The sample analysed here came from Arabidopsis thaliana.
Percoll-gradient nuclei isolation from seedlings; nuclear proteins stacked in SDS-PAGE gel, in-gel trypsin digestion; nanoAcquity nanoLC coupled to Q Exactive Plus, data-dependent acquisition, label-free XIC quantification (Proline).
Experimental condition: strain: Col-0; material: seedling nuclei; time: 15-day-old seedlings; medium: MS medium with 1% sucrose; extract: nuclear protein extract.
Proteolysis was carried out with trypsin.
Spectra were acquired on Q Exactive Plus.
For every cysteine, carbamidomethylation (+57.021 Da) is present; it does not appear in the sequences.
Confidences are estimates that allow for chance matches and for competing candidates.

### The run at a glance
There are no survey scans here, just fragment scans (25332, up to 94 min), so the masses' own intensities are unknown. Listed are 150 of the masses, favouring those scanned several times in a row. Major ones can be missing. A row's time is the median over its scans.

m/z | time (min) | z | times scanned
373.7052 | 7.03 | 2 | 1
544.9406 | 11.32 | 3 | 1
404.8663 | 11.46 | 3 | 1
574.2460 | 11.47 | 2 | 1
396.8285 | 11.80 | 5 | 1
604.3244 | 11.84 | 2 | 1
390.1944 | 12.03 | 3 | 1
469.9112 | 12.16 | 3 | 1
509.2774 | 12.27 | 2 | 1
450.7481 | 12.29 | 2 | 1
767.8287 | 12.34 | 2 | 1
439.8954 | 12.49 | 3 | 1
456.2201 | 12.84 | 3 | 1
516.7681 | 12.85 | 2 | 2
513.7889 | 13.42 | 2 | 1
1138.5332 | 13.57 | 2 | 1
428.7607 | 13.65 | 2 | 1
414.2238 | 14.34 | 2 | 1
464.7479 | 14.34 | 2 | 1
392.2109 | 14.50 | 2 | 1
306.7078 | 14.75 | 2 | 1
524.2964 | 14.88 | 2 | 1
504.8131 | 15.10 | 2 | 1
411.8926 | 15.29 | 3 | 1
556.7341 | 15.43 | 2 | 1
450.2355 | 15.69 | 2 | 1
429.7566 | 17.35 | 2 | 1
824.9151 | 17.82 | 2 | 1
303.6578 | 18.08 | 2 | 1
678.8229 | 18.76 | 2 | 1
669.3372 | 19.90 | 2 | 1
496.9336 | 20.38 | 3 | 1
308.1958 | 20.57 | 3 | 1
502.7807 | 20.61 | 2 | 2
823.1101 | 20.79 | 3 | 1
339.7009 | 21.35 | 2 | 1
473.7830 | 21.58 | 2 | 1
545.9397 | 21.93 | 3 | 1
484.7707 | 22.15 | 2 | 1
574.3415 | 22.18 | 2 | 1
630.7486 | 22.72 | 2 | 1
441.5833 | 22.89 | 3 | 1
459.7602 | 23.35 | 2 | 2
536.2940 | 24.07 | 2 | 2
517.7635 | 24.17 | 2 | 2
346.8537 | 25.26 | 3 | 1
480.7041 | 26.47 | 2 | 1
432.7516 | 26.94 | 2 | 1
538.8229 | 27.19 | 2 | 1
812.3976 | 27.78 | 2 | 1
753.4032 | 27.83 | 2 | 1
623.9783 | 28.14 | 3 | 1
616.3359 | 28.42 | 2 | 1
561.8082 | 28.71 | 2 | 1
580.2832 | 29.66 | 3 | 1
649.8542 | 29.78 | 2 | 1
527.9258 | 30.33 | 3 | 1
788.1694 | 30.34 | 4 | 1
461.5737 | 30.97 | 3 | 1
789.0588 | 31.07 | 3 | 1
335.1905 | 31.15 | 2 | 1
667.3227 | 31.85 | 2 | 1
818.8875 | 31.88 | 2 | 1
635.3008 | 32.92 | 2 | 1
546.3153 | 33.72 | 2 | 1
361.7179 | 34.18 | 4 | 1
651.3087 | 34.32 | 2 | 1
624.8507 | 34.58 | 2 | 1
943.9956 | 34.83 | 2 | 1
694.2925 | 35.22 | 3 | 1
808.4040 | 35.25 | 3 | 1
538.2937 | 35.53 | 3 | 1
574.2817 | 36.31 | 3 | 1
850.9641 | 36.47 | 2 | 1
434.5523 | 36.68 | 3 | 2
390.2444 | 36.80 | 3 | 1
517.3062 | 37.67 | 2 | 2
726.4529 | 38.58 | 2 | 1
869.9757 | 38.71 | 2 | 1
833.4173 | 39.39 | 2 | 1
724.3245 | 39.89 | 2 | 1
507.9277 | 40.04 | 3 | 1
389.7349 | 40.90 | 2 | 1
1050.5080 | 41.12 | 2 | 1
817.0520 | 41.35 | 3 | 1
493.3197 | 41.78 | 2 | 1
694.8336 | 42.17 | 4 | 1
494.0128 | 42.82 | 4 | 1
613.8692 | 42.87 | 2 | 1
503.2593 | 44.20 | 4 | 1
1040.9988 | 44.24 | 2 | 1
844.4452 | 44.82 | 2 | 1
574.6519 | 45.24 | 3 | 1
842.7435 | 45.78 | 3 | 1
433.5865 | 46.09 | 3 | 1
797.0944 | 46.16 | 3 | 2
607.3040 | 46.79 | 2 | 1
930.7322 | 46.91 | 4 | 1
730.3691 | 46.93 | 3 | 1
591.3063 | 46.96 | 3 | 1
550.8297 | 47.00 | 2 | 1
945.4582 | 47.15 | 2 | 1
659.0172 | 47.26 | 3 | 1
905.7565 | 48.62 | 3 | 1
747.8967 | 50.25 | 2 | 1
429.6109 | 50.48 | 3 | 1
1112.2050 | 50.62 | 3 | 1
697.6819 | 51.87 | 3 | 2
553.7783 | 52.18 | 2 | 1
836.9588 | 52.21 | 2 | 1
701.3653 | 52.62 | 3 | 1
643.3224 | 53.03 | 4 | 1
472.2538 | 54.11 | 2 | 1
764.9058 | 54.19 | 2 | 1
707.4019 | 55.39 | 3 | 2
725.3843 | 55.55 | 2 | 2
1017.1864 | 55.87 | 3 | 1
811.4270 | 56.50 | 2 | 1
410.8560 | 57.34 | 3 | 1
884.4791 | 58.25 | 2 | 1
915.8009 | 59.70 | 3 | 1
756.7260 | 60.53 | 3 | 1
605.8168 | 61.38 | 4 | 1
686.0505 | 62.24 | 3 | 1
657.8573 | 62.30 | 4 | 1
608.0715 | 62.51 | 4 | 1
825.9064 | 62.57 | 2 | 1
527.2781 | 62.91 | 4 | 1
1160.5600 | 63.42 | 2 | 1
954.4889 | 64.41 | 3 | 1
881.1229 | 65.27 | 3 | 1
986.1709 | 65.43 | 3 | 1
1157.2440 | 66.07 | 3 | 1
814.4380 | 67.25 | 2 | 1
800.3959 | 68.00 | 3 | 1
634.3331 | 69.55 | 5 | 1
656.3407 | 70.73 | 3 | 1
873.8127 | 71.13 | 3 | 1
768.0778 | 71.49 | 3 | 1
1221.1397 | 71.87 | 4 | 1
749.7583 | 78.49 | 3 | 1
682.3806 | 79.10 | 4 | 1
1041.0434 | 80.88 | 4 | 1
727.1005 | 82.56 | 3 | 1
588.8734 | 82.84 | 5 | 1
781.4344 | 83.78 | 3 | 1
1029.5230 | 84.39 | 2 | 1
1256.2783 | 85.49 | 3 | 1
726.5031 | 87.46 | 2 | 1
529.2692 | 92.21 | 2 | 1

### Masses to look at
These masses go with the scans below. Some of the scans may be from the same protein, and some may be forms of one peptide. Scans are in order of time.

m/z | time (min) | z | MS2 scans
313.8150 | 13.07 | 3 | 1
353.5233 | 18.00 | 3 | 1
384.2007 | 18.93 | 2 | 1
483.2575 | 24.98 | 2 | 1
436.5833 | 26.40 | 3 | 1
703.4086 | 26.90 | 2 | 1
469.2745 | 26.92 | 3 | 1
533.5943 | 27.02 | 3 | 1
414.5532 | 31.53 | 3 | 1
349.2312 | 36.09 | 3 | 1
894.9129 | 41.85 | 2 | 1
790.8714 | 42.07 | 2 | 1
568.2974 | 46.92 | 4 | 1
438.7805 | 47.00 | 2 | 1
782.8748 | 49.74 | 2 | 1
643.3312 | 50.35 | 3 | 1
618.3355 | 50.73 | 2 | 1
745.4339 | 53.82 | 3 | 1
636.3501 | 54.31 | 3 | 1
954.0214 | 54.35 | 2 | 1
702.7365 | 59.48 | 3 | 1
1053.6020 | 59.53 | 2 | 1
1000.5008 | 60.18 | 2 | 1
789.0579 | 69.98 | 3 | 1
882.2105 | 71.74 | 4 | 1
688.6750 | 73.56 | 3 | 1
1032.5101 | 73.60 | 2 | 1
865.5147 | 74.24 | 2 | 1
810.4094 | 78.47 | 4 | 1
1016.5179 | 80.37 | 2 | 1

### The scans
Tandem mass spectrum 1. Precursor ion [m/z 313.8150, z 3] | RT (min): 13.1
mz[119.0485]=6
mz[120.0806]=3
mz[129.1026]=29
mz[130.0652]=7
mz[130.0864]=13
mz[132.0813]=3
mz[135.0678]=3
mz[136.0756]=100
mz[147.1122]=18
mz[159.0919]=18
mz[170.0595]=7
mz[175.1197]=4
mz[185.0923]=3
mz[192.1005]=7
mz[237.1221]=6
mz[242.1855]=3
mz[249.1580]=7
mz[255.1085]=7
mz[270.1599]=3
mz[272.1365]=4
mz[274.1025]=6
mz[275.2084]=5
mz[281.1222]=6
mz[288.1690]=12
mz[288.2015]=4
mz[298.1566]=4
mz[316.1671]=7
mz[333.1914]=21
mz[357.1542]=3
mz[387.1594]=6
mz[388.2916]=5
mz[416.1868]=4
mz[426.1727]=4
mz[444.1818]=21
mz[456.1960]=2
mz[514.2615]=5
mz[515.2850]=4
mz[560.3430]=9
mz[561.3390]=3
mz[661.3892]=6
Leading candidate: DRDGYWK
ID confidence: near certain
Matched peaks: 129.1026 y1-H2O; 130.0864 y1-NH3; 136.0756 immonium Y; 147.1122 y1; 159.0919 immonium W; 255.1085 b2-NH3; 272.1365 b2; 316.1671 y2-NH3; 333.1914 y2; 387.1594 b3; 416.1868 a4; 426.1727 b4-H2O; 444.1818 b4

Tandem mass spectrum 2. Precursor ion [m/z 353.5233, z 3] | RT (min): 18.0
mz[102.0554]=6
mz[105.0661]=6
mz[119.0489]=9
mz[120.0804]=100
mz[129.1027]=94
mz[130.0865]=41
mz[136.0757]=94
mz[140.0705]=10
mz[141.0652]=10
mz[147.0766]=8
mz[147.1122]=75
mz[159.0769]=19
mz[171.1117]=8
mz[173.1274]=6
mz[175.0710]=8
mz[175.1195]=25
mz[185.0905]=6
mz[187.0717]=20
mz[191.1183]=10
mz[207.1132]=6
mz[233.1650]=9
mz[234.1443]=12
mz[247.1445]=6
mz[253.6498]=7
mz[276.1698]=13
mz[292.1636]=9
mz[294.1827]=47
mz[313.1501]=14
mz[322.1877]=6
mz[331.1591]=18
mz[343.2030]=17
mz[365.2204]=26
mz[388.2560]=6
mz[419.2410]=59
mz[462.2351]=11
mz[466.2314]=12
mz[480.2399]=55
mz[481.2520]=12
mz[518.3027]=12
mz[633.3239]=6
Leading candidate: YKSSLDAFK
ID confidence: near certain
Matched peaks: 120.0804 immonium F; 129.1027 y1-H2O; 130.0865 y1-NH3; 136.0757 immonium Y; 147.0766 int(SS-CO); 147.1122 y1; 159.0769 int(DA-CO); 175.0710 int(SS); 187.0717 int(DA); 276.1698 y2-H2O; 292.1636 b2; 294.1827 y2; 365.2204 y3; 462.2351 y4-H2O; 466.2314 b4; 480.2399 y4

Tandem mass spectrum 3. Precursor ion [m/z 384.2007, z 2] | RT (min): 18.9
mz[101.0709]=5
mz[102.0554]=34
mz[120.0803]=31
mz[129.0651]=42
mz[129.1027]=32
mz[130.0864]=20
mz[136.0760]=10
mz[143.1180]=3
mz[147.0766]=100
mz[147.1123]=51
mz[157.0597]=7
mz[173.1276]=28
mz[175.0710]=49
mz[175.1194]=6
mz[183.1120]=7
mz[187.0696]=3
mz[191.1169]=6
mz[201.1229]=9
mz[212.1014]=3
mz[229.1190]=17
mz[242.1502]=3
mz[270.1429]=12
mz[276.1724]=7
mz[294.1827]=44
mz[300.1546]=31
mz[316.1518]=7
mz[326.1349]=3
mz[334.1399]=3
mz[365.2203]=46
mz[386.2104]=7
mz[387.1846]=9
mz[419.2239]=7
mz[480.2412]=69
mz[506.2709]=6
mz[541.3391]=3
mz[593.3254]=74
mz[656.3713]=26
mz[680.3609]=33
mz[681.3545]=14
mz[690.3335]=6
Relative to scan 2, this peptide measures about 291.16 Da lighter. Recurring here: scan 2's y1, y2, y3 and y4. Shifted by that mass: scan 2's b4 to 175.0710 (b2 here).
Leading candidate: SSLDAFK
ID confidence: near certain
Matched peaks: 120.0803 immonium F; 129.1027 y1-H2O; 130.0864 y1-NH3; 147.0766 a2; 147.1123 y1; 157.0597 b2-H2O; 173.1276 int(SL-CO); 175.0710 b2; 183.1120 int(SL-H2O); 187.0696 int(DA); 201.1229 int(SL); 229.1190 int(LD); 270.1429 b3-H2O; 276.1724 y2-H2O; 294.1827 y2; 300.1546 int(LDA); 316.1518 int(SLD); 334.1399 int(DAF); 365.2203 y3; 387.1846 int(SLDA); 480.2412 y4; 593.3254 y5; 680.3609 y6

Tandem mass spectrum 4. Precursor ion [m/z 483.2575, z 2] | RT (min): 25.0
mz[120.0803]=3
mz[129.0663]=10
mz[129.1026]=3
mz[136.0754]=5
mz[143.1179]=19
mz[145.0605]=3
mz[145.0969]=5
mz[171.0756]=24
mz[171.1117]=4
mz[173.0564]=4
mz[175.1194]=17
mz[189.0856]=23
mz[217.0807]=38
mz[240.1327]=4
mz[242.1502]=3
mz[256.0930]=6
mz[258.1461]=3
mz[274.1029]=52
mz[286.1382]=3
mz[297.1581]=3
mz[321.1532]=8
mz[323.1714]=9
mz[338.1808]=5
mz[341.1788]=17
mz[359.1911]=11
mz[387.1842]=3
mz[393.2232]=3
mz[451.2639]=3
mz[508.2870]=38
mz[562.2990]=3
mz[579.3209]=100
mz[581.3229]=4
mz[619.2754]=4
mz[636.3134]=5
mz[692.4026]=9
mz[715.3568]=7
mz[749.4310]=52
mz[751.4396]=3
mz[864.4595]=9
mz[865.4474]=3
Leading candidate: TDGIAGLYR
ID confidence: near certain
Matched peaks: 129.0663 int(AG); 136.0754 immonium Y; 143.1179 int(GI-CO); 145.0605 int(DG-CO); 171.1117 int(GI); 173.0564 int(DG); 175.1194 y1; 189.0856 a2; 217.0807 b2; 242.1502 int(GIA); 256.0930 b3-H2O; 274.1029 b3; 286.1382 int(DGI); 321.1532 y2-NH3; 338.1808 y2; 359.1911 a4; 387.1842 b4; 451.2639 y3; 508.2870 y4; 562.2990 y5-NH3; 579.3209 y5; 692.4026 y6; 749.4310 y7; 864.4595 y8

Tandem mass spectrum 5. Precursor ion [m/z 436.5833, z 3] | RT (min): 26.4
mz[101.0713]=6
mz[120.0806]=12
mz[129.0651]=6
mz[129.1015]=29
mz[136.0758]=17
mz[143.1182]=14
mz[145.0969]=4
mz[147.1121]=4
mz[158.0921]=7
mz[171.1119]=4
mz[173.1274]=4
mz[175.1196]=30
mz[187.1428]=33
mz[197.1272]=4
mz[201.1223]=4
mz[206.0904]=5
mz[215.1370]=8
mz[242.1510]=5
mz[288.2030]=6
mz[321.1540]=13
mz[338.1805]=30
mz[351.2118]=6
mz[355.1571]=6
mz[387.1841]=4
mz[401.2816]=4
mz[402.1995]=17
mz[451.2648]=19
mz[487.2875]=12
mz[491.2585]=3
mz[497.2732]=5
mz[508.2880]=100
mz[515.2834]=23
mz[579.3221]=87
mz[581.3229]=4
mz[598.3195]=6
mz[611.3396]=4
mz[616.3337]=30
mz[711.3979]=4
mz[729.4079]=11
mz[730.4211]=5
Against scan 4, the neutral mass is about 342.23 Da heavier. Recurring here: scan 4's y1, y2, y3, y4 and y5. Moved by the same mass: scan 4's b3 to 616.3337 (b6 here), b4 to 729.4079 (b7 here).
Leading candidate: TLKTDGIAGLYR
ID confidence: near certain
Matched peaks: 101.0713 int(AG-CO); 129.0651 int(AG); 136.0758 immonium Y; 143.1182 int(GI-CO); 158.0921 y1-NH3; 171.1119 int(GI); 175.1196 y1; 187.1428 a2; 197.1272 b2-H2O; 215.1370 b2; 242.1510 int(GIA); 321.1540 y2-NH3; 338.1805 y2; 387.1841 int(TDGI); 402.1995 int(KTDG); 451.2648 y3; 491.2585 y4-NH3; 508.2880 y4; 579.3221 y5; 598.3195 b6-H2O; 616.3337 b6; 711.3979 b7-H2O; 729.4079 b7

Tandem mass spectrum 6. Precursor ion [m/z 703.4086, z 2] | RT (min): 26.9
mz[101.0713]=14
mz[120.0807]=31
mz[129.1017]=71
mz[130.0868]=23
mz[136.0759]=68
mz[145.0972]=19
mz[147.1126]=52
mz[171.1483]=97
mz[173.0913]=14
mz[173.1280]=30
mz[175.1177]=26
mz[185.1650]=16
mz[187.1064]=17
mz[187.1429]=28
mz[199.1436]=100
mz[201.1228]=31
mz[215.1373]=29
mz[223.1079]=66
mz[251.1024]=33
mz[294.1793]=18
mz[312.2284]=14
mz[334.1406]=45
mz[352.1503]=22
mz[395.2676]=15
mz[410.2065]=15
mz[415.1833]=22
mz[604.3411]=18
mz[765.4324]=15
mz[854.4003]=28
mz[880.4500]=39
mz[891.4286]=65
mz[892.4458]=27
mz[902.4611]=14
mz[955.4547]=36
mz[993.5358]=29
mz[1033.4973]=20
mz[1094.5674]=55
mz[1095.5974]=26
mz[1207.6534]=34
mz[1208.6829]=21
Leading candidate: VVITIDNQTFKK
ID confidence: near certain
Matched peaks: 101.0713 immonium Q; 120.0807 immonium F; 129.1017 y1-H2O; 130.0868 y1-NH3; 147.1126 y1; 171.1483 a2; 199.1436 b2; 312.2284 b3; 395.2676 b4-H2O; 604.3411 y10++; 765.4324 y6; 880.4500 y7; 993.5358 y8; 1094.5674 y9; 1207.6534 y10

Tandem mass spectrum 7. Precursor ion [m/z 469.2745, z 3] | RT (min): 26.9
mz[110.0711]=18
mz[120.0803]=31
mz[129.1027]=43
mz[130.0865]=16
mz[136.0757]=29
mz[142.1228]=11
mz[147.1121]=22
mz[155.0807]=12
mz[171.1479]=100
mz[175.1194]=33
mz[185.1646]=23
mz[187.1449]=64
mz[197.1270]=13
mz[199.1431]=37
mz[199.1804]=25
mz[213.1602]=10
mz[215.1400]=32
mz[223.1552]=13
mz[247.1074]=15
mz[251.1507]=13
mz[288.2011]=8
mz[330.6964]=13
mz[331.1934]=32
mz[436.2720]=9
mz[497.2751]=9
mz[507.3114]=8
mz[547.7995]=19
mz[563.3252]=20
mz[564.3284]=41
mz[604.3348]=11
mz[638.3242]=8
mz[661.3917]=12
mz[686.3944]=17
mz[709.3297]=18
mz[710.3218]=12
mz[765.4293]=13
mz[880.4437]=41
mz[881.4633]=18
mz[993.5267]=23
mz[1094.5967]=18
The same neutral mass as scan 6, at another charge and at about the same time. Shared peaks include that scan's b2, y1, y6, y7, y8 and y10++.
Leading candidate: VVITIDNQTFKK
ID confidence: near certain
Matched peaks: 120.0803 immonium F; 129.1027 y1-H2O; 130.0865 y1-NH3; 147.1121 y1; 171.1479 a2; 199.1431 b2; 497.2751 y8++; 547.7995 y9++; 604.3348 y10++; 765.4293 y6; 880.4437 y7; 993.5267 y8; 1094.5967 y9

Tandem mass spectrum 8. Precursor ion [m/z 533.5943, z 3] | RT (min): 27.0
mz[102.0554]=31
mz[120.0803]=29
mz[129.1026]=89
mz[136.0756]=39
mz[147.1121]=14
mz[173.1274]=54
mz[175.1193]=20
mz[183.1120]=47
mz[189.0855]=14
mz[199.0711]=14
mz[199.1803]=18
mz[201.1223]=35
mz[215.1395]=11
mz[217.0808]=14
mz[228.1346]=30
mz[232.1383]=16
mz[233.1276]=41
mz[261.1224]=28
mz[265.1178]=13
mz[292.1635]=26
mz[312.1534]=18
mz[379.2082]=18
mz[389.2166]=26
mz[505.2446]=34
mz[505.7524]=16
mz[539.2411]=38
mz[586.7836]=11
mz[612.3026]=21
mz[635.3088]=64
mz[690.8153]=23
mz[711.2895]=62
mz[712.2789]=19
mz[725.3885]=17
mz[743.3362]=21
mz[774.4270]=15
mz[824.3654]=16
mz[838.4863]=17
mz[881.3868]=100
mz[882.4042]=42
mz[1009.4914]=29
Leading candidate: LSEPYKGIGDCFGR
ID confidence: near certain
Matched peaks: 102.0554 immonium E; 120.0803 immonium F; 136.0756 immonium Y; 173.1274 a2; 175.1193 y1; 183.1120 b2-H2O; 189.0855 int(SE-CO); 199.0711 int(SE-H2O); 201.1223 b2; 217.0808 int(SE); 228.1346 int(GIG); 232.1383 y2; 233.1276 int(PY-CO); 261.1224 int(PY); 292.1635 int(YK); 312.1534 b3-H2O; 379.2082 y3; 389.2166 int(PYK); 505.2446 y9++; 539.2411 y4; 586.7836 y10++; 635.3088 y11++; 690.8153 y12-H2O++; 711.2895 y6; 743.3362 y13++; 824.3654 y7; 881.3868 y8; 1009.4914 y9

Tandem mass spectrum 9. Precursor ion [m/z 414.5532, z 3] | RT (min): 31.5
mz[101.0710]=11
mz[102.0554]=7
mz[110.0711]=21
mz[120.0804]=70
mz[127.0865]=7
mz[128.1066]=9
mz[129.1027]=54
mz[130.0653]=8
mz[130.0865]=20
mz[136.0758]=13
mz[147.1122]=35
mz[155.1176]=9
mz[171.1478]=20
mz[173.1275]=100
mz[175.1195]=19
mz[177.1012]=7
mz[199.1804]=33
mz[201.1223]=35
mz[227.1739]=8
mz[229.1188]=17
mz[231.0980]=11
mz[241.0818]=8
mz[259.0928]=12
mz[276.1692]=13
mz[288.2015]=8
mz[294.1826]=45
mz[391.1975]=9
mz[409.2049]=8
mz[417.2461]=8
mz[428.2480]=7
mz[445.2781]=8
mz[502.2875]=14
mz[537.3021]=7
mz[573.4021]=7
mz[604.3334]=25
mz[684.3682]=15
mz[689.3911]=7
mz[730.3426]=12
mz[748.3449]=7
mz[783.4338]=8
Leading candidate: TVEEVFKDFK
ID confidence: near certain
Matched peaks: 102.0554 immonium E; 120.0804 immonium F; 129.1027 y1-H2O; 130.0865 y1-NH3; 147.1122 y1; 173.1275 a2; 201.1223 b2; 229.1188 int(VE); 231.0980 int(EE-CO); 241.0818 int(EE-H2O); 259.0928 int(EE); 276.1692 y2-H2O; 294.1826 y2; 391.1975 y3-H2O; 409.2049 y3; 537.3021 y4; 684.3682 y5; 783.4338 y6

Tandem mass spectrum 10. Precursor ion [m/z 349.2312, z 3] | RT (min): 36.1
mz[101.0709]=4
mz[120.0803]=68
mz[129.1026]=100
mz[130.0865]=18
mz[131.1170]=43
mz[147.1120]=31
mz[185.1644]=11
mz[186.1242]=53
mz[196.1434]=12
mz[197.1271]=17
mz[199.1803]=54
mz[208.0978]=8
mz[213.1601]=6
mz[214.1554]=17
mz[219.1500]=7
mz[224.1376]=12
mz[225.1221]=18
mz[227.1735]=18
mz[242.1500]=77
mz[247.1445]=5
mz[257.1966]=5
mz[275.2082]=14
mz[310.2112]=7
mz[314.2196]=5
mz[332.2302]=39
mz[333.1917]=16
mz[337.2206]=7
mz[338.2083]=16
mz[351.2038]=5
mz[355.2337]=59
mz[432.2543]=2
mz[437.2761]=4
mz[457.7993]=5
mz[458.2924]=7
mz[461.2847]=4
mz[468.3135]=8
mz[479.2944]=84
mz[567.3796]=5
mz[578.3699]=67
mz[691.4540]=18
Leading candidate: LQLIVFGKK
ID confidence: near certain
Matched peaks: 101.0709 immonium Q; 120.0803 immonium F; 129.1026 y1-H2O; 130.0865 y1-NH3; 147.1120 y1; 185.1644 int(IV-CO); 186.1242 int(GK); 199.1803 int(LI-CO); 213.1601 int(IV); 214.1554 a2; 219.1500 int(VF-CO); 224.1376 b2-H2O; 225.1221 b2-NH3; 227.1735 int(LI); 242.1500 b2; 247.1445 int(VF); 257.1966 y2-H2O; 275.2082 y2; 314.2196 y3-H2O; 332.2302 y3; 333.1917 int(FGK); 337.2206 b3-H2O; 338.2083 b3-NH3; 355.2337 b3; 458.2924 y8-NH3++; 461.2847 y4-H2O; 468.3135 b4; 479.2944 y4; 567.3796 b5; 578.3699 y5; 691.4540 y6

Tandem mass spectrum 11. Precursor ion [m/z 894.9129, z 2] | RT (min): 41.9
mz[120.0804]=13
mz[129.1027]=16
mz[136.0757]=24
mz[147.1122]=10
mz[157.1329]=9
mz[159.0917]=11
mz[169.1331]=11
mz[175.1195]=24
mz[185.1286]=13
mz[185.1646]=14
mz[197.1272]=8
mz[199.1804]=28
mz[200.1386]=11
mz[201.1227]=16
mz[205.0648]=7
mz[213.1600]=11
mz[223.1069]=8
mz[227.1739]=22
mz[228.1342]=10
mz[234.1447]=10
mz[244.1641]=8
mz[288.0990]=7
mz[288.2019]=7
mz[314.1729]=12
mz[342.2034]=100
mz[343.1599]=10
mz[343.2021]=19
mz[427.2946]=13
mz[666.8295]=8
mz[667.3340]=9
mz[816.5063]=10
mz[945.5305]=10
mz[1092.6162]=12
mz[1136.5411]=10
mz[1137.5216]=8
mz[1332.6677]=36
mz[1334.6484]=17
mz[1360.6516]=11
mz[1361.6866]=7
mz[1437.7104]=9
Leading candidate: M[Oxidation]GM[Oxidation]TDEFETSLQVLR
ID confidence: near certain
Matched peaks: 120.0804 immonium F; 175.1195 y1; 205.0648 b2; 288.2019 y2; 816.5063 y7; 945.5305 y8; 1092.6162 y9; 1437.7104 y12

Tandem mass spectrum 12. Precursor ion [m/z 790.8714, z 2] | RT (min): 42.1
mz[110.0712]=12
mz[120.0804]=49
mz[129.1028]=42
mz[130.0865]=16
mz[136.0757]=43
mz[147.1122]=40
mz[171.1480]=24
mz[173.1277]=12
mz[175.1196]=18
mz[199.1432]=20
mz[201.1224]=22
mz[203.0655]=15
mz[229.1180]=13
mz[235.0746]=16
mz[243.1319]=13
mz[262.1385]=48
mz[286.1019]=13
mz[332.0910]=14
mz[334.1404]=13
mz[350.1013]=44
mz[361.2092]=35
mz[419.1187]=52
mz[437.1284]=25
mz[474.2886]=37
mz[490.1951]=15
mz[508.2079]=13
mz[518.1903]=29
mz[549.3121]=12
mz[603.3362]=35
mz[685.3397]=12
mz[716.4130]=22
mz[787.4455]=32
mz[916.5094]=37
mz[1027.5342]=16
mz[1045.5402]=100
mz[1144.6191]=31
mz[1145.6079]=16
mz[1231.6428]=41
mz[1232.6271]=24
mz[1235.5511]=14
Leading candidate: SDM[Oxidation]SVEEAIELVDK
ID confidence: near certain
Matched peaks: 129.1028 y1-H2O; 130.0865 y1-NH3; 147.1122 y1; 201.1224 int(VE-CO); 203.0655 b2; 229.1180 int(VE); 235.0746 int(M[Oxidation]S); 243.1319 int(IE); 262.1385 y2; 286.1019 b3-CH4SO; 332.0910 b3-H2O; 334.1404 int(M[Oxidation]SV); 350.1013 b3; 361.2092 y3; 419.1187 b4-H2O; 437.1284 b4; 474.2886 y4; 518.1903 b5-H2O; 603.3362 y5; 716.4130 y6; 787.4455 y7; 916.5094 y8; 1027.5342 y9-H2O; 1045.5402 y9; 1144.6191 y10; 1231.6428 y11

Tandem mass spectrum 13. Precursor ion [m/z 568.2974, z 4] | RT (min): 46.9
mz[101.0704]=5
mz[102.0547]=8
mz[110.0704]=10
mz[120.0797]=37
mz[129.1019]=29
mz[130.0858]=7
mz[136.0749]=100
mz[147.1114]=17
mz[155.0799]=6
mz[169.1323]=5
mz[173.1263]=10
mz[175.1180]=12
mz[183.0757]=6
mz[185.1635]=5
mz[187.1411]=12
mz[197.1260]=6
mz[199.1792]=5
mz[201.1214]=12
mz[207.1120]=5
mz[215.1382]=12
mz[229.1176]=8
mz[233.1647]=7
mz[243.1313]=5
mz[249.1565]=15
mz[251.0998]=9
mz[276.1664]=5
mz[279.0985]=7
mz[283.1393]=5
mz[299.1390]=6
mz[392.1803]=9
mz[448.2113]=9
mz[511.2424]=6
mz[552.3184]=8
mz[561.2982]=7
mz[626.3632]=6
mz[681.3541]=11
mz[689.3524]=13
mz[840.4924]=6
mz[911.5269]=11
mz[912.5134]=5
Leading candidate: EAGASLYYIDYIATLHKVDK
ID confidence: toss-up
Matched peaks: 102.0547 a1; 110.0704 immonium H; 129.1019 y1-H2O; 130.0858 y1-NH3; 136.0749 immonium Y; 147.1114 y1; 183.0757 b2-H2O; 392.1803 int(YID); 511.2424 b6-H2O; 626.3632 y5; 840.4924 y7; 911.5269 y8

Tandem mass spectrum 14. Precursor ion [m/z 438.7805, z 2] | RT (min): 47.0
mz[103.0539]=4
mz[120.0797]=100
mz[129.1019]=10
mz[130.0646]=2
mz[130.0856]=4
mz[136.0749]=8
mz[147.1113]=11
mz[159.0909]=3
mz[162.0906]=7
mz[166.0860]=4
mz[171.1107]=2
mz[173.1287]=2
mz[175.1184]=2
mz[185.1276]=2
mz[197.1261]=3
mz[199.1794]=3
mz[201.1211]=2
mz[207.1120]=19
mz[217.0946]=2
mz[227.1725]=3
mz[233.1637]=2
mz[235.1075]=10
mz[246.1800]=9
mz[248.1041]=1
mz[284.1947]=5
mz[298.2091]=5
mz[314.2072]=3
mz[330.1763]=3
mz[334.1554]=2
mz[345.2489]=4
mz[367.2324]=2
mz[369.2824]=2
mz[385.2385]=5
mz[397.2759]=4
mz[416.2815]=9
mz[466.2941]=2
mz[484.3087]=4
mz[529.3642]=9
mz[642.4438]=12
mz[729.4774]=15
Leading candidate: FSLLAVVK
ID confidence: near certain
Matched peaks: 120.0797 immonium F; 129.1019 y1-H2O; 130.0856 y1-NH3; 147.1113 y1; 171.1107 int(AV); 185.1276 int(LA); 199.1794 int(LL-CO); 201.1211 int(SL); 207.1120 a2; 217.0946 b2-H2O; 227.1725 int(LL); 235.1075 b2; 246.1800 y2; 284.1947 int(LAV); 298.2091 int(LLA); 330.1763 b3-H2O; 345.2489 y3; 385.2385 int(SLLA); 397.2759 int(LLAV); 416.2815 y4; 529.3642 y5; 642.4438 y6; 729.4774 y7

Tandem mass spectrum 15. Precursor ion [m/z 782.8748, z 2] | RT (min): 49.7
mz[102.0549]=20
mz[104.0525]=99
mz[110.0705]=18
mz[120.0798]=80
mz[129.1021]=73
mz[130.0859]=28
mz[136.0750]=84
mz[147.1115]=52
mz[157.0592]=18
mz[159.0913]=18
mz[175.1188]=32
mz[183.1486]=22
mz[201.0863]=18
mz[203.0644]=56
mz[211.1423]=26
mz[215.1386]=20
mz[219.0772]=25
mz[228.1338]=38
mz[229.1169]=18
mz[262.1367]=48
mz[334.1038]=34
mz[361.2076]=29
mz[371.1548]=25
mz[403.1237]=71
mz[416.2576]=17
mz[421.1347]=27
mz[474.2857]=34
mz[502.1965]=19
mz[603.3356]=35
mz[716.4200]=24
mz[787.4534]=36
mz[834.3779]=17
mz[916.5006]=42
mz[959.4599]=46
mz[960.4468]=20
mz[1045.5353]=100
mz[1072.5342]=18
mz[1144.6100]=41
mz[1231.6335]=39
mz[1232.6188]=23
Compared with scan 12, the neutral mass is about 15.99 Da lighter. Shared peaks include that scan's y4, y5, y6, y7, y8, y9, y10 and y11. Moved by the same mass: scan 12's b3 to 334.1038, b4 to 421.1347.
Leading candidate: SDMSVEEAIELVDK
ID confidence: near certain
Matched peaks: 102.0549 immonium E; 104.0525 immonium M; 129.1021 y1-H2O; 130.0859 y1-NH3; 147.1115 y1; 201.0863 int(EA); 203.0644 b2; 219.0772 int(MS); 229.1169 int(VE); 262.1367 y2; 334.1038 b3; 361.2076 y3; 403.1237 b4-H2O; 421.1347 b4; 474.2857 y4; 502.1965 b5-H2O; 603.3356 y5; 716.4200 y6; 787.4534 y7; 916.5006 y8; 1045.5353 y9; 1144.6100 y10; 1231.6335 y11

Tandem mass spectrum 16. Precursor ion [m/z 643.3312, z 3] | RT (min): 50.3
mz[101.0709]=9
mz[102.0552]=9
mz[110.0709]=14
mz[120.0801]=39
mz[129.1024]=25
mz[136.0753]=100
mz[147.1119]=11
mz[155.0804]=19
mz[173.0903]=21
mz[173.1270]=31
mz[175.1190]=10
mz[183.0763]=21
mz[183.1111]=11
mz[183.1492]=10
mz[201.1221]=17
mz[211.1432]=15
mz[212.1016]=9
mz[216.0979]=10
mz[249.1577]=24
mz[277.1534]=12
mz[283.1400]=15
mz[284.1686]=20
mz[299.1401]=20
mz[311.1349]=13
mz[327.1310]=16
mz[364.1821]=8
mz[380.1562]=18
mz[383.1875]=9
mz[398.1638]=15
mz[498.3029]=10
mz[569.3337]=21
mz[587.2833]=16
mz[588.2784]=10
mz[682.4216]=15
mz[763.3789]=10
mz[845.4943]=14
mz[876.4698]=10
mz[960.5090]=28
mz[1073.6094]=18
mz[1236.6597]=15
Leading candidate: EAGASLYYIDYIATLHK
ID confidence: near certain
Matched peaks: 102.0552 a1; 110.0709 immonium H; 129.1024 y1-H2O; 136.0753 immonium Y; 147.1119 y1; 173.0903 a2; 173.1270 int(SL-CO); 183.0763 b2-H2O; 183.1111 int(SL-H2O); 201.1221 int(SL); 216.0979 int(GAS); 249.1577 int(LY-CO); 277.1534 int(LY); 284.1686 y2; 299.1401 int(YY-CO); 311.1349 b4-H2O; 327.1310 int(YY); 364.1821 int(SLY); 398.1638 b5-H2O; 498.3029 y4; 569.3337 y5; 682.4216 y6; 845.4943 y7; 960.5090 y8; 1073.6094 y9; 1236.6597 y10

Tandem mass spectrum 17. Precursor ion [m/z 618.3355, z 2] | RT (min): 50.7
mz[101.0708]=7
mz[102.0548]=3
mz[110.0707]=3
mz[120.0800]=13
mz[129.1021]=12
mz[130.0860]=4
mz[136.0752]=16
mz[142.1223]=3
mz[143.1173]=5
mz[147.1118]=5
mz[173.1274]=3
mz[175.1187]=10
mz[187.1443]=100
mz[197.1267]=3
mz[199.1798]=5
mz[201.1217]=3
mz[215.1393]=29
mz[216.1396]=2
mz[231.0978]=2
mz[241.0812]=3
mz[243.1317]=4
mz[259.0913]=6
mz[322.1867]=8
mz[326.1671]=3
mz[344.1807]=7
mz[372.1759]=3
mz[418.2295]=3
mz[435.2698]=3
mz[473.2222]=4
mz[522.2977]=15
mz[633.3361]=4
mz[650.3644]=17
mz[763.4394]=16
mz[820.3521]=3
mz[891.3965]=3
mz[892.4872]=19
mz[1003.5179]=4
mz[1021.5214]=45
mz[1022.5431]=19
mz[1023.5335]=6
Leading candidate: TLEELQSLFR
ID confidence: near certain
Matched peaks: 101.0708 immonium Q; 102.0548 immonium E; 120.0800 immonium F; 173.1274 int(SL-CO); 175.1187 y1; 187.1443 a2; 197.1267 b2-H2O; 201.1217 int(SL); 215.1393 b2; 231.0978 int(EE-CO); 241.0812 int(EE-H2O); 243.1317 int(LE); 259.0913 int(EE); 322.1867 y2; 326.1671 b3-H2O; 344.1807 b3; 372.1759 int(LEE); 435.2698 y3; 473.2222 b4; 522.2977 y4; 633.3361 y5-NH3; 650.3644 y5; 763.4394 y6; 892.4872 y7; 1003.5179 y8-H2O; 1021.5214 y8

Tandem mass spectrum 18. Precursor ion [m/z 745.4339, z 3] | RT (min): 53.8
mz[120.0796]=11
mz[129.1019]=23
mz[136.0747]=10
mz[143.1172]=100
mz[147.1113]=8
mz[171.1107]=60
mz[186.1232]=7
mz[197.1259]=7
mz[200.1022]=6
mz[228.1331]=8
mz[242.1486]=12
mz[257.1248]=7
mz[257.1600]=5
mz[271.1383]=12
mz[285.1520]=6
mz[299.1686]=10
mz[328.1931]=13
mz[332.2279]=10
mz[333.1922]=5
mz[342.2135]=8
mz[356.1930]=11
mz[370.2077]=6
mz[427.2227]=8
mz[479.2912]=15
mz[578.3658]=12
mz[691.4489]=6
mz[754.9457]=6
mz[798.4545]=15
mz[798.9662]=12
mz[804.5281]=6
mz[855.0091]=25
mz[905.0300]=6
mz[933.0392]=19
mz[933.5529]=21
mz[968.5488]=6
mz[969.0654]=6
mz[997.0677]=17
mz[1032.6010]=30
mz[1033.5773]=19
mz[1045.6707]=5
Compared with scan 10, the neutral mass is about 1188.61 Da heavier. Recurring here: scan 10's y1, y3, y4, y5 and y6.
Leading candidate: AVAGAGVLSGYDKLQLIVFGKK
ID confidence: near certain
Matched peaks: 120.0796 immonium F; 129.1019 y1-H2O; 136.0747 immonium Y; 143.1172 a2; 147.1113 y1; 171.1107 b2; 186.1232 int(GK); 200.1022 int(AGA); 228.1331 int(VAG); 242.1486 b3; 257.1248 int(AGAG); 285.1520 int(GAGV); 299.1686 b4; 332.2279 y3; 333.1922 int(FGK); 342.2135 a5; 370.2077 b5; 427.2227 b6; 479.2912 y4; 578.3658 y5; 691.4489 y6; 754.9457 y13++; 798.4545 y14++; 804.5281 y7; 855.0091 y15++; 933.0392 y17++; 968.5488 y18++; 997.0677 y19++; 1032.6010 y20++; 1045.6707 y9

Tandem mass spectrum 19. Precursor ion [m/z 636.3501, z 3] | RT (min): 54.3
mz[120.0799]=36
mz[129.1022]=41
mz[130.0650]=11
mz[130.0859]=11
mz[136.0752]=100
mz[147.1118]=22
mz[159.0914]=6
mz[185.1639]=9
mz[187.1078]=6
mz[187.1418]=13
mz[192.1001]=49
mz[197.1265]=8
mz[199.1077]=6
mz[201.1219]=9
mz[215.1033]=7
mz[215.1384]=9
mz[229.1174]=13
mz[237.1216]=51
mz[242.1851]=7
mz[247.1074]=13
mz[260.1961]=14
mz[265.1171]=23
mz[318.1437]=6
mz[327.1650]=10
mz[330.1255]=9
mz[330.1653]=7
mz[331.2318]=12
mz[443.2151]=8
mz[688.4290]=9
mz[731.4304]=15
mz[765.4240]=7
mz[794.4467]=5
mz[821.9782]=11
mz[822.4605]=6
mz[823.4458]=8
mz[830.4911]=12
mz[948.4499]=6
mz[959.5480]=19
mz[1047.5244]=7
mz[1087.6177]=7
Leading candidate: YTLDVDLKEVATLDALK
ID confidence: near certain
Matched peaks: 129.1022 y1-H2O; 130.0859 y1-NH3; 136.0752 immonium Y; 147.1118 y1; 187.1078 int(DV-CO); 187.1418 int(TL-CO); 197.1265 int(TL-H2O); 201.1219 int(LD-CO); 215.1033 int(DV); 215.1384 int(TL); 229.1174 int(LD); 237.1216 a2; 242.1851 y2-H2O; 247.1074 b2-H2O; 260.1961 y2; 265.1171 b2; 330.1255 int(DVD); 330.1653 int(TLD); 331.2318 y3; 443.2151 int(LDVD); 731.4304 y7; 765.4240 y14++; 821.9782 y15++; 830.4911 y8; 959.5480 y9; 1087.6177 y10

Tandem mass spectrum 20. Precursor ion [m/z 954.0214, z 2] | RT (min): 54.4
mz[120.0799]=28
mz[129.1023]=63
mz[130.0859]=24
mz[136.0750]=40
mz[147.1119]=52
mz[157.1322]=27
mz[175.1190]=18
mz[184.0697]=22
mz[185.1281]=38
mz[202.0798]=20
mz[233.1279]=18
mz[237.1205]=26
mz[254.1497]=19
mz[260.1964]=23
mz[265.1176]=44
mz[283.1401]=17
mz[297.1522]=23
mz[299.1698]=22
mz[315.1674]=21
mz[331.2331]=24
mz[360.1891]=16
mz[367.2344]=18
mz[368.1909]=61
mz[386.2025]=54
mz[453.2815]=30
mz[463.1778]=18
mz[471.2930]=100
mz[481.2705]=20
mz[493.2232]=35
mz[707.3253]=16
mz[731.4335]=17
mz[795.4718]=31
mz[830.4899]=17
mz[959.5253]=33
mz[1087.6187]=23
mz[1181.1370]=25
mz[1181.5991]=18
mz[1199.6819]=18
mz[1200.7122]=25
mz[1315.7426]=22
Same neutral mass as scan 19, in a different charge state and at about the same time. Shared peaks include that scan's b2, y1, y2, y3, y7, y8 and y10.
Leading candidate: YTLDVDLKEVATLDALK
ID confidence: near certain
Matched peaks: 129.1023 y1-H2O; 130.0859 y1-NH3; 136.0750 immonium Y; 147.1119 y1; 237.1205 a2; 260.1964 y2; 265.1176 b2; 331.2331 y3; 360.1891 b3-H2O; 493.2232 b4; 707.3253 b6; 731.4335 y7; 830.4899 y8; 959.5253 y9; 1087.6187 y10; 1200.7122 y11; 1315.7426 y12
Another precursor seems to contribute: ALNSLPYDSPGQAFVVFEKPAGVPAVGK/3 at m/z 953.51, with 185.1281 b2; 299.1698 b3; 386.2025 b4; 471.2930 y5; 795.4718 y9

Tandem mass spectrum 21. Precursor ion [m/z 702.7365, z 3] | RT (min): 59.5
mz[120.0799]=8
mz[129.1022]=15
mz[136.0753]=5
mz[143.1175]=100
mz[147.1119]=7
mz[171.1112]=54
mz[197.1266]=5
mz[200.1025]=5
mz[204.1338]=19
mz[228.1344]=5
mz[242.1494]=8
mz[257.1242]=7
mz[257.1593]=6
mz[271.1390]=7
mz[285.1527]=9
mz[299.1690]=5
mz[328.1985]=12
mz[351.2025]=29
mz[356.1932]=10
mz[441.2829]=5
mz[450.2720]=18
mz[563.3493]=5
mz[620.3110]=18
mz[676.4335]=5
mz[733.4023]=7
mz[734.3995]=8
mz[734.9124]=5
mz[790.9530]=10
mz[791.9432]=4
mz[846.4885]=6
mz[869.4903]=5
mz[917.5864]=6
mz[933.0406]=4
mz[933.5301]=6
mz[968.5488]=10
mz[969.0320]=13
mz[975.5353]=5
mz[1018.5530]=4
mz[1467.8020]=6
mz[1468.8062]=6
Relative to scan 18, this peptide measures about 128.09 Da lighter. Shared peaks include scan 18's b2, b3, b4 and y1. Moved by the same mass: scan 18's y3 to 204.1338 (y2 here), y4 to 351.2025 (y3 here), y5 to 450.2720 (y4 here), y6 to 563.3493 (y5 here), y7 to 676.4335 (y6 here).
Leading candidate: AVAGAGVLSGYDKLQLIVFGK
ID confidence: near certain
Matched peaks: 120.0799 immonium F; 129.1022 y1-H2O; 136.0753 immonium Y; 143.1175 a2; 147.1119 y1; 171.1112 b2; 200.1025 int(AGA); 204.1338 y2; 228.1344 int(VAG); 242.1494 b3; 257.1242 int(AGAG); 285.1527 int(GAGV); 299.1690 b4; 351.2025 y3; 450.2720 y4; 563.3493 y5; 676.4335 y6; 734.3995 y13++; 790.9530 y14++; 869.4903 b18-H2O++; 917.5864 y8; 933.0406 y18++; 968.5488 y19++; 1467.8020 y13; 1468.8062 y13 isotope

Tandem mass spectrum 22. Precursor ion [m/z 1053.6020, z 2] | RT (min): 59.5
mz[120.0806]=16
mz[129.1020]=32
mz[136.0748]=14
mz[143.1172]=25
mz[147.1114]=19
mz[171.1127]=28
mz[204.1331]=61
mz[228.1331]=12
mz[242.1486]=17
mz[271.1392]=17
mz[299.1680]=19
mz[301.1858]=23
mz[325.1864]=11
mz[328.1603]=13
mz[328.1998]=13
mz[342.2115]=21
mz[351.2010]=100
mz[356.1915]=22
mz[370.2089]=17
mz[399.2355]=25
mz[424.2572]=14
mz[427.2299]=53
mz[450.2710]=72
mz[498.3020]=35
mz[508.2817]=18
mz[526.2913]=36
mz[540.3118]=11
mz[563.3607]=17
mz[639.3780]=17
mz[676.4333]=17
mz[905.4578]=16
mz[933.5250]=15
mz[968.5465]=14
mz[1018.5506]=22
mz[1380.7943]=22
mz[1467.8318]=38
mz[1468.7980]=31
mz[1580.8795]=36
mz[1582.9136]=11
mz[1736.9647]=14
The same neutral mass as scan 21, in a different charge state and at about the same time. The peaks in common include scan 21's y1, y2, y3, y4, y5, y6, y13 and y19++.
Leading candidate: AVAGAGVLSGYDKLQLIVFGK
ID confidence: near certain
Matched peaks: 120.0806 immonium F; 129.1020 y1-H2O; 136.0748 immonium Y; 143.1172 a2; 147.1114 y1; 171.1127 b2; 204.1331 y2; 228.1331 int(VAG); 242.1486 b3; 299.1680 b4; 342.2115 a5; 351.2010 y3; 370.2089 b5; 399.2355 a6; 427.2299 b6; 450.2710 y4; 498.3020 a7; 508.2817 b7-H2O; 526.2913 b7; 563.3607 y5; 639.3780 b8; 676.4333 y6; 968.5465 y19++; 1380.7943 y12; 1467.8318 y13; 1580.8795 y14; 1736.9647 y16

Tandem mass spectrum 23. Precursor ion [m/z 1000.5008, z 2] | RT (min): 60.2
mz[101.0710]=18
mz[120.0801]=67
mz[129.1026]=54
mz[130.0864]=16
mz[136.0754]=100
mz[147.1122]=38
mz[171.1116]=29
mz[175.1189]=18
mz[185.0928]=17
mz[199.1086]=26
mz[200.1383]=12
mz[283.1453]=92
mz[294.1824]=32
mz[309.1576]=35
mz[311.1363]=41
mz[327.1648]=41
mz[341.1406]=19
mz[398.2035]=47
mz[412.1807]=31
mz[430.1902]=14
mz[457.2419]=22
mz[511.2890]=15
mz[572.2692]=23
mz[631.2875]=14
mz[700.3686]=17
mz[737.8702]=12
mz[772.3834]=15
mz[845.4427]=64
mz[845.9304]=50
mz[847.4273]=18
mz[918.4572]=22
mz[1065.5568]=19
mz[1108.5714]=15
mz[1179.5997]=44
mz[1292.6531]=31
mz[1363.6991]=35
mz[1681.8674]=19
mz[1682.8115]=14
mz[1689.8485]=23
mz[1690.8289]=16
Leading candidate: YFPTQALNFAFKDYFK
ID confidence: near certain
Matched peaks: 101.0710 immonium Q; 120.0801 immonium F; 129.1026 y1-H2O; 130.0864 y1-NH3; 136.0754 immonium Y; 147.1122 y1; 171.1116 int(PT-CO); 199.1086 int(PT); 283.1453 a2; 294.1824 y2; 311.1363 b2; 327.1648 int(PTQ); 398.2035 int(PTQA); 457.2419 y3; 511.2890 int(PTQAL); 572.2692 y4; 700.3686 y5; 737.8702 y12-NH3++; 772.3834 b13++; 845.4427 y14++; 847.4273 y6; 918.4572 y7; 1065.5568 y8; 1179.5997 y9; 1292.6531 y10; 1363.6991 y11; 1689.8485 y14

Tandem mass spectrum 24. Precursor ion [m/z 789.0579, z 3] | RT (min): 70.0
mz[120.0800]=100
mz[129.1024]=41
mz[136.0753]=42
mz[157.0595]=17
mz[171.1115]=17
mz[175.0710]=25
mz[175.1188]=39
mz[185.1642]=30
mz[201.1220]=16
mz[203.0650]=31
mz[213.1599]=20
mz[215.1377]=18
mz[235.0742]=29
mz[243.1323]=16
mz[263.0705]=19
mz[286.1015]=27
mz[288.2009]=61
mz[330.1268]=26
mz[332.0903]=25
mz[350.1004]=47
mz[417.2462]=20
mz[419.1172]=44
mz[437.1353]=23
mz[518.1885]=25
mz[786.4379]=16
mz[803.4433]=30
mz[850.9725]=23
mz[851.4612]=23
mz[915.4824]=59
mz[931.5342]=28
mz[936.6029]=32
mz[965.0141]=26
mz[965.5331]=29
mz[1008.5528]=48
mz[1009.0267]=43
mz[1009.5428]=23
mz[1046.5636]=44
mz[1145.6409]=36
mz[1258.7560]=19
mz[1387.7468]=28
Relative to scan 12, this peptide measures about 784.42 Da heavier. Recurring here: that scan's b2, b3 and b4. Moved by the same mass: scan 12's y1 to 931.5342 (y7 here), y2 to 1046.5636 (y8 here), y3 to 1145.6409 (y9 here), y5 to 1387.7468 (y11 here).
Leading candidate: SDM[Oxidation]SVEEAIELVDKCILEIR
ID confidence: near certain
Matched peaks: 175.0710 a2; 175.1188 y1; 185.1642 int(LV-CO); 203.0650 b2; 213.1599 int(LV); 215.1377 int(IE-CO); 235.0742 int(M[Oxidation]S); 243.1323 int(IE); 263.0705 int(DM[Oxidation]); 286.1015 b3-CH4SO; 288.2009 y2; 330.1268 int(EEA); 332.0903 b3-H2O; 350.1004 b3; 417.2462 y3; 419.1172 b4-H2O; 437.1353 b4; 518.1885 b5-H2O; 786.4379 y13++; 803.4433 y6; 850.9725 y14++; 915.4824 y15++; 931.5342 y7; 965.0141 y16++; 1008.5528 y17++; 1046.5636 y8; 1145.6409 y9; 1387.7468 y11

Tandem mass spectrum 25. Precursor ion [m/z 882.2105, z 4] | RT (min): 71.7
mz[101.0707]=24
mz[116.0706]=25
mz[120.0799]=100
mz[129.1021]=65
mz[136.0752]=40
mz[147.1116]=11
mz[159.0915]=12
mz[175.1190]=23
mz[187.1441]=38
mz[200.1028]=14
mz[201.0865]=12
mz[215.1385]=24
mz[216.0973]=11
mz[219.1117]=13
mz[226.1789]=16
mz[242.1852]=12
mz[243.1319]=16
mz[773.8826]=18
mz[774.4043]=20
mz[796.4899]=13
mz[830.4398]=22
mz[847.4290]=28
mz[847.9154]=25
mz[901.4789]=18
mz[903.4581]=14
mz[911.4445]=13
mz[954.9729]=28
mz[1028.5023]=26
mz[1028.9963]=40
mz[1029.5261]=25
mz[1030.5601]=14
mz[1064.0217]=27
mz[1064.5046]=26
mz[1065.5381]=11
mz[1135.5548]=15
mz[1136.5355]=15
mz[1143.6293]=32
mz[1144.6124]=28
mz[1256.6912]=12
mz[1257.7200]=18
Leading candidate: none found

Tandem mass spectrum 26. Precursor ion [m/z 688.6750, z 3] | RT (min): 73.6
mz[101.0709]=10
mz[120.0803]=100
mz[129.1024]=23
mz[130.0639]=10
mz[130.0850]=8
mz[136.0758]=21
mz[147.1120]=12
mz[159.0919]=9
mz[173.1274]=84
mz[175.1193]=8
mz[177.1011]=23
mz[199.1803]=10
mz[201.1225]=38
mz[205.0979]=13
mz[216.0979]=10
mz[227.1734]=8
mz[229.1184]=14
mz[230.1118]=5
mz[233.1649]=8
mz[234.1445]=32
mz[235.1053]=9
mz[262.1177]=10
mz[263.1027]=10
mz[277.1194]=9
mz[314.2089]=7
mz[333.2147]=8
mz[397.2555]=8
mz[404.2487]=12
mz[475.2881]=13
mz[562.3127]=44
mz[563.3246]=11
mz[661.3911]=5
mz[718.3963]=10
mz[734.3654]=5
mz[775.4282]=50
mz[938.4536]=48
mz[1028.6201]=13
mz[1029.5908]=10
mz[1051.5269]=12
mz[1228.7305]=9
Leading candidate: GFTNFALDFLM[Dioxidation]GGVSAAVSK
ID confidence: very likely
Matched peaks: 120.0803 immonium F; 129.1024 y1-H2O; 130.0850 y1-NH3; 147.1120 y1; 177.1011 a2; 201.1225 int(LD-CO); 205.0979 b2; 216.0979 int(TN); 229.1184 int(LD); 230.1118 int(SAA); 234.1445 y2; 235.1053 int(DF-CO); 262.1177 int(NF); 263.1027 int(DF); 277.1194 int(LM[Dioxidation]); 333.2147 y3; 404.2487 y4; 475.2881 y5; 562.3127 y6; 661.3911 y7; 718.3963 y8; 734.3654 b7-NH3; 775.4282 y9; 938.4536 y10; 1051.5269 y11

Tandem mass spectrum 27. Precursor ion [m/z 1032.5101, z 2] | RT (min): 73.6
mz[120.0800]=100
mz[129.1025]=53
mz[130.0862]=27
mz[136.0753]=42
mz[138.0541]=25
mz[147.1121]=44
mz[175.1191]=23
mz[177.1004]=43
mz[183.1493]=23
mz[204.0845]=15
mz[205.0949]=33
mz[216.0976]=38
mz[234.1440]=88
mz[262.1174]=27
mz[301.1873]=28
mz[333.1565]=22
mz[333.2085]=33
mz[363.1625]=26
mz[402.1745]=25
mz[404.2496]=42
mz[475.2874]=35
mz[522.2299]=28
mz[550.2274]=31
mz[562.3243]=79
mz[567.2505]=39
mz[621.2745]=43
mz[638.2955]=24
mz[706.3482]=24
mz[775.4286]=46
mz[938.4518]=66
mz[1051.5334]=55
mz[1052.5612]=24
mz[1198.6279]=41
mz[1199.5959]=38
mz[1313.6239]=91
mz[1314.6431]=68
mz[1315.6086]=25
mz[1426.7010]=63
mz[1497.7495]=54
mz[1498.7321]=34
Same neutral mass as scan 26, at another charge and at about the same time. The peaks in common include scan 26's y2, y3, y4, y5, y6, y9, y10 and y11.
Leading candidate: GFTNFALDFLM[Dioxidation]GGVSAAVSK
ID confidence: very likely
Matched peaks: 120.0800 immonium F; 129.1025 y1-H2O; 130.0862 y1-NH3; 147.1121 y1; 177.1004 a2; 205.0949 b2; 216.0976 int(TN); 234.1440 y2; 262.1174 int(NF); 333.1565 int(NFA); 333.2085 y3; 363.1625 int(FTN); 402.1745 b4-H2O; 404.2496 y4; 475.2874 y5; 550.2274 b5-NH3; 562.3243 y6; 567.2505 b5; 621.2745 b6-NH3; 638.2955 b6; 775.4286 y9; 938.4518 y10; 1051.5334 y11; 1198.6279 y12; 1313.6239 y13; 1426.7010 y14; 1497.7495 y15

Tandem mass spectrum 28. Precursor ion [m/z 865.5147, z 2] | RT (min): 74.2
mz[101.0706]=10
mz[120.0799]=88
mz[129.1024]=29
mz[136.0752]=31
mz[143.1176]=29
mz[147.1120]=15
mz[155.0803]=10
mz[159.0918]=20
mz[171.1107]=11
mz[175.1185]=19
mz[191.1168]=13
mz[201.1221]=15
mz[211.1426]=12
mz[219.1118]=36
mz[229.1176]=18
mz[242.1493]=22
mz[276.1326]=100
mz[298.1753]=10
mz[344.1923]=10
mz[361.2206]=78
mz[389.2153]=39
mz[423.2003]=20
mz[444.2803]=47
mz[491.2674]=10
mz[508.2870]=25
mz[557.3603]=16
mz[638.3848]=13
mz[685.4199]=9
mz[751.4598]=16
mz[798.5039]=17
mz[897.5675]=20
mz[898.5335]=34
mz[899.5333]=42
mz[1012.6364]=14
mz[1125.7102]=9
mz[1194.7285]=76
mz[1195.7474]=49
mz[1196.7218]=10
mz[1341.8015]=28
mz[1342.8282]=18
Leading candidate: FAGIFPTVVLQLPSLK
ID confidence: near certain
Matched peaks: 101.0706 immonium Q; 120.0799 immonium F; 129.1024 y1-H2O; 143.1176 int(GI-CO); 147.1120 y1; 171.1107 int(GI); 191.1168 a2; 201.1221 int(TV); 211.1426 int(LP); 219.1118 b2; 242.1493 int(LQ); 276.1326 b3; 298.1753 int(PTV); 361.2206 a4; 389.2153 b4; 444.2803 y4; 557.3603 y5; 638.3848 int(PTVVLQ); 685.4199 y6; 798.5039 y7; 897.5675 y8; 1194.7285 y11; 1341.8015 y12

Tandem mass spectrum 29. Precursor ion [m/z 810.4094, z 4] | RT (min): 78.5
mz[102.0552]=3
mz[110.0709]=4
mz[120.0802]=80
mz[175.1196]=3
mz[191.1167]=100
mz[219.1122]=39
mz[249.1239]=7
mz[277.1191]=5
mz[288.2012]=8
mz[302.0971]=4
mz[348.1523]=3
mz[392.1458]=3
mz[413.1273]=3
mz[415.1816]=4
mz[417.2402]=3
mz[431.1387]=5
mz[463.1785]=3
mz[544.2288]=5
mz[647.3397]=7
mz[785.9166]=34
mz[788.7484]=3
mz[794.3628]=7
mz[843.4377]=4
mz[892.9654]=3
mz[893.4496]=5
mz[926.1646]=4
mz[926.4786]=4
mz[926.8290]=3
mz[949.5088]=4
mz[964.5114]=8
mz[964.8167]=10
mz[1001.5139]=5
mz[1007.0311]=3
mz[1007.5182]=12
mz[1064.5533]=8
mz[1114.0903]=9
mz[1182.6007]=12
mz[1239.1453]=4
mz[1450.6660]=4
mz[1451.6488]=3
Leading candidate: AFEDADIIHVDDIVDPVRDLETITEELR
ID confidence: near certain
Matched peaks: 102.0552 immonium E; 110.0709 immonium H; 120.0802 immonium F; 175.1196 y1; 191.1167 a2; 219.1122 b2; 249.1239 int(FE-CO); 277.1191 int(FE); 288.2012 y2; 302.0971 int(DAD); 348.1523 b3; 392.1458 int(FED); 415.1816 int(DADI); 417.2402 y3; 431.1387 int(EDAD); 463.1785 b4; 647.3397 y5; 785.9166 y13++; 788.7484 y20+++; 843.4377 y14++; 892.9654 y15++; 926.1646 y24+++; 949.5088 y16++; 964.5114 y25+++; 1007.0311 y17++; 1007.5182 y26+++; 1064.5533 y18++; 1114.0903 y19++; 1182.6007 y20++; 1239.1453 y21++

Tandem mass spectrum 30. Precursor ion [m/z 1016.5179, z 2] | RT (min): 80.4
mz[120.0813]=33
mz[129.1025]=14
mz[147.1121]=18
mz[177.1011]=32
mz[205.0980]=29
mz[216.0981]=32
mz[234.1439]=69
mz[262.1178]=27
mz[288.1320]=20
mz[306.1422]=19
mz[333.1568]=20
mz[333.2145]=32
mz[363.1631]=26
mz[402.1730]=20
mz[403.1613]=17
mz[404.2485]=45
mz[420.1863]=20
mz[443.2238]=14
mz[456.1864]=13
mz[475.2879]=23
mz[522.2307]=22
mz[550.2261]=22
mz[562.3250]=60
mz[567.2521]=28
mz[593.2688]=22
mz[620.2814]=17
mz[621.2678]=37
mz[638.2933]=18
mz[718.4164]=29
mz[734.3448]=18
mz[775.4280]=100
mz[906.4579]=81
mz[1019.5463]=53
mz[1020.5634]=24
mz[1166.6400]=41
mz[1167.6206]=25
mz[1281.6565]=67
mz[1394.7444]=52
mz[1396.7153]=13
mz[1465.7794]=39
Relative to scan 26, this peptide measures about 31.98 Da lighter. Shared peaks include scan 26's b2, y1, y2, y3, y4, y5, y6 and y9. Moved by the same mass: scan 26's y10 to 906.4579, y11 to 1019.5463.
Leading candidate: GFTNFALDFLMGGVSAAVSK
ID confidence: near certain
Matched peaks: 120.0813 immonium F; 129.1025 y1-H2O; 147.1121 y1; 177.1011 a2; 205.0980 b2; 216.0981 int(TN); 234.1439 y2; 262.1178 int(NF); 288.1320 b3-H2O; 306.1422 b3; 333.1568 int(NFA); 333.2145 y3; 363.1631 int(FTN); 402.1730 b4-H2O; 403.1613 b4-NH3; 404.2485 y4; 420.1863 b4; 475.2879 y5; 550.2261 b5-NH3; 562.3250 y6; 567.2521 b5; 620.2814 b6-H2O; 621.2678 b6-NH3; 638.2933 b6; 718.4164 y8; 734.3448 b7-NH3; 775.4280 y9; 906.4579 y10; 1019.5463 y11; 1166.6400 y12; 1281.6565 y13; 1394.7444 y14; 1465.7794 y15

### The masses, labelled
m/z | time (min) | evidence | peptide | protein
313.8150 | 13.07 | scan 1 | DRDGYWK | AAC1 (or a close relative)
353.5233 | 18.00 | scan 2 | YKSSLDAFK | AAC1
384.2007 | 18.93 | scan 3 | SSLDAFK | AAC1
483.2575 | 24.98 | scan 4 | TDGIAGLYR | AAC1
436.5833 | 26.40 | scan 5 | TLKTDGIAGLYR | AAC1
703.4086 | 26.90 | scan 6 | VVITIDNQTFKK | PATL2
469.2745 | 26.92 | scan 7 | VVITIDNQTFKK | PATL2
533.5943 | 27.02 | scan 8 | LSEPYKGIGDCFGR | AAC1
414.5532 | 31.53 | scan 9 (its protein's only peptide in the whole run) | TVEEVFKDFK | AL3 (rests on one peptide)
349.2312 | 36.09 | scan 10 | LQLIVFGKK | AAC1 (or a close relative)
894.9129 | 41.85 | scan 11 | M[Oxidation]GM[Oxidation]TDEFETSLQVLR | At1g75220
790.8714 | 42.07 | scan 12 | SDM[Oxidation]SVEEAIELVDK | PBD2 (or a close relative)
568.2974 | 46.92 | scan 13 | EAGASLYYIDYIATLHKVDK (uncertain) | PBD2, if the peptide is right
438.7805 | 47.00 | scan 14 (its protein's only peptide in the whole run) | FSLLAVVK | UCH1 (rests on one peptide)
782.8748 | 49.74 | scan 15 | SDMSVEEAIELVDK | PBD2 (or a close relative)
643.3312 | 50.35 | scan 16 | EAGASLYYIDYIATLHK | PBD2
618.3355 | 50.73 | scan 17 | TLEELQSLFR | At1g75220
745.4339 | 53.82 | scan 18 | AVAGAGVLSGYDKLQLIVFGKK | AAC1
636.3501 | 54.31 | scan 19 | YTLDVDLKEVATLDALK | RPL27B
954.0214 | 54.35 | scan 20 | YTLDVDLKEVATLDALK | RPL27B
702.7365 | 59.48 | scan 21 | AVAGAGVLSGYDKLQLIVFGK | AAC1
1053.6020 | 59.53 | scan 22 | AVAGAGVLSGYDKLQLIVFGK | AAC1
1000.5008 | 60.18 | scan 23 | YFPTQALNFAFKDYFK | AAC1 (or a close relative)
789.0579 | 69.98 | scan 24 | SDM[Oxidation]SVEEAIELVDKCILEIR | PBD2 (or a close relative)
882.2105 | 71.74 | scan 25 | not assigned | -
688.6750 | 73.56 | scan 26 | GFTNFALDFLM[Dioxidation]GGVSAAVSK | AAC1
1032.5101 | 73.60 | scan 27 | GFTNFALDFLM[Dioxidation]GGVSAAVSK | AAC1
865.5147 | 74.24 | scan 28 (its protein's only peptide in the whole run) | FAGIFPTVVLQLPSLK | LRX5 (rests on one peptide)
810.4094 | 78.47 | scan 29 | AFEDADIIHVDDIVDPVRDLETITEELR | YchF1
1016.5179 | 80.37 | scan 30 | GFTNFALDFLMGGVSAAVSK | AAC1

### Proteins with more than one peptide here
- Scans 1, 2, 3, 4, 5, 8, 10, 18, 21, 22, 23, 26, 27 and 30: 11 peptides of ADP,ATP carrier protein 1, mitochondrial (AAC1, P31167). These scans cover residues 76-95, 120-133, 154-169, 177-183, 239-250, 324-332 and 354-375 of its 381 residues. 3 of the peptides could also come from a close relative.
- Scans 11 and 17: 2 peptides of Sugar transporter ERD6-like 6 (At1g75220, Q9FRL3). These scans cover residues 230-244 and 478-487 of its 487 residues.
- Scans 12, 15, 16 and 24: 3 peptides of Proteasome subunit beta type-2-B (PBD2, O24633). These scans cover residues 109-125 and 148-167 of its 199 residues. 2 of the peptides could also come from a close relative. Scan 13 may belong here too.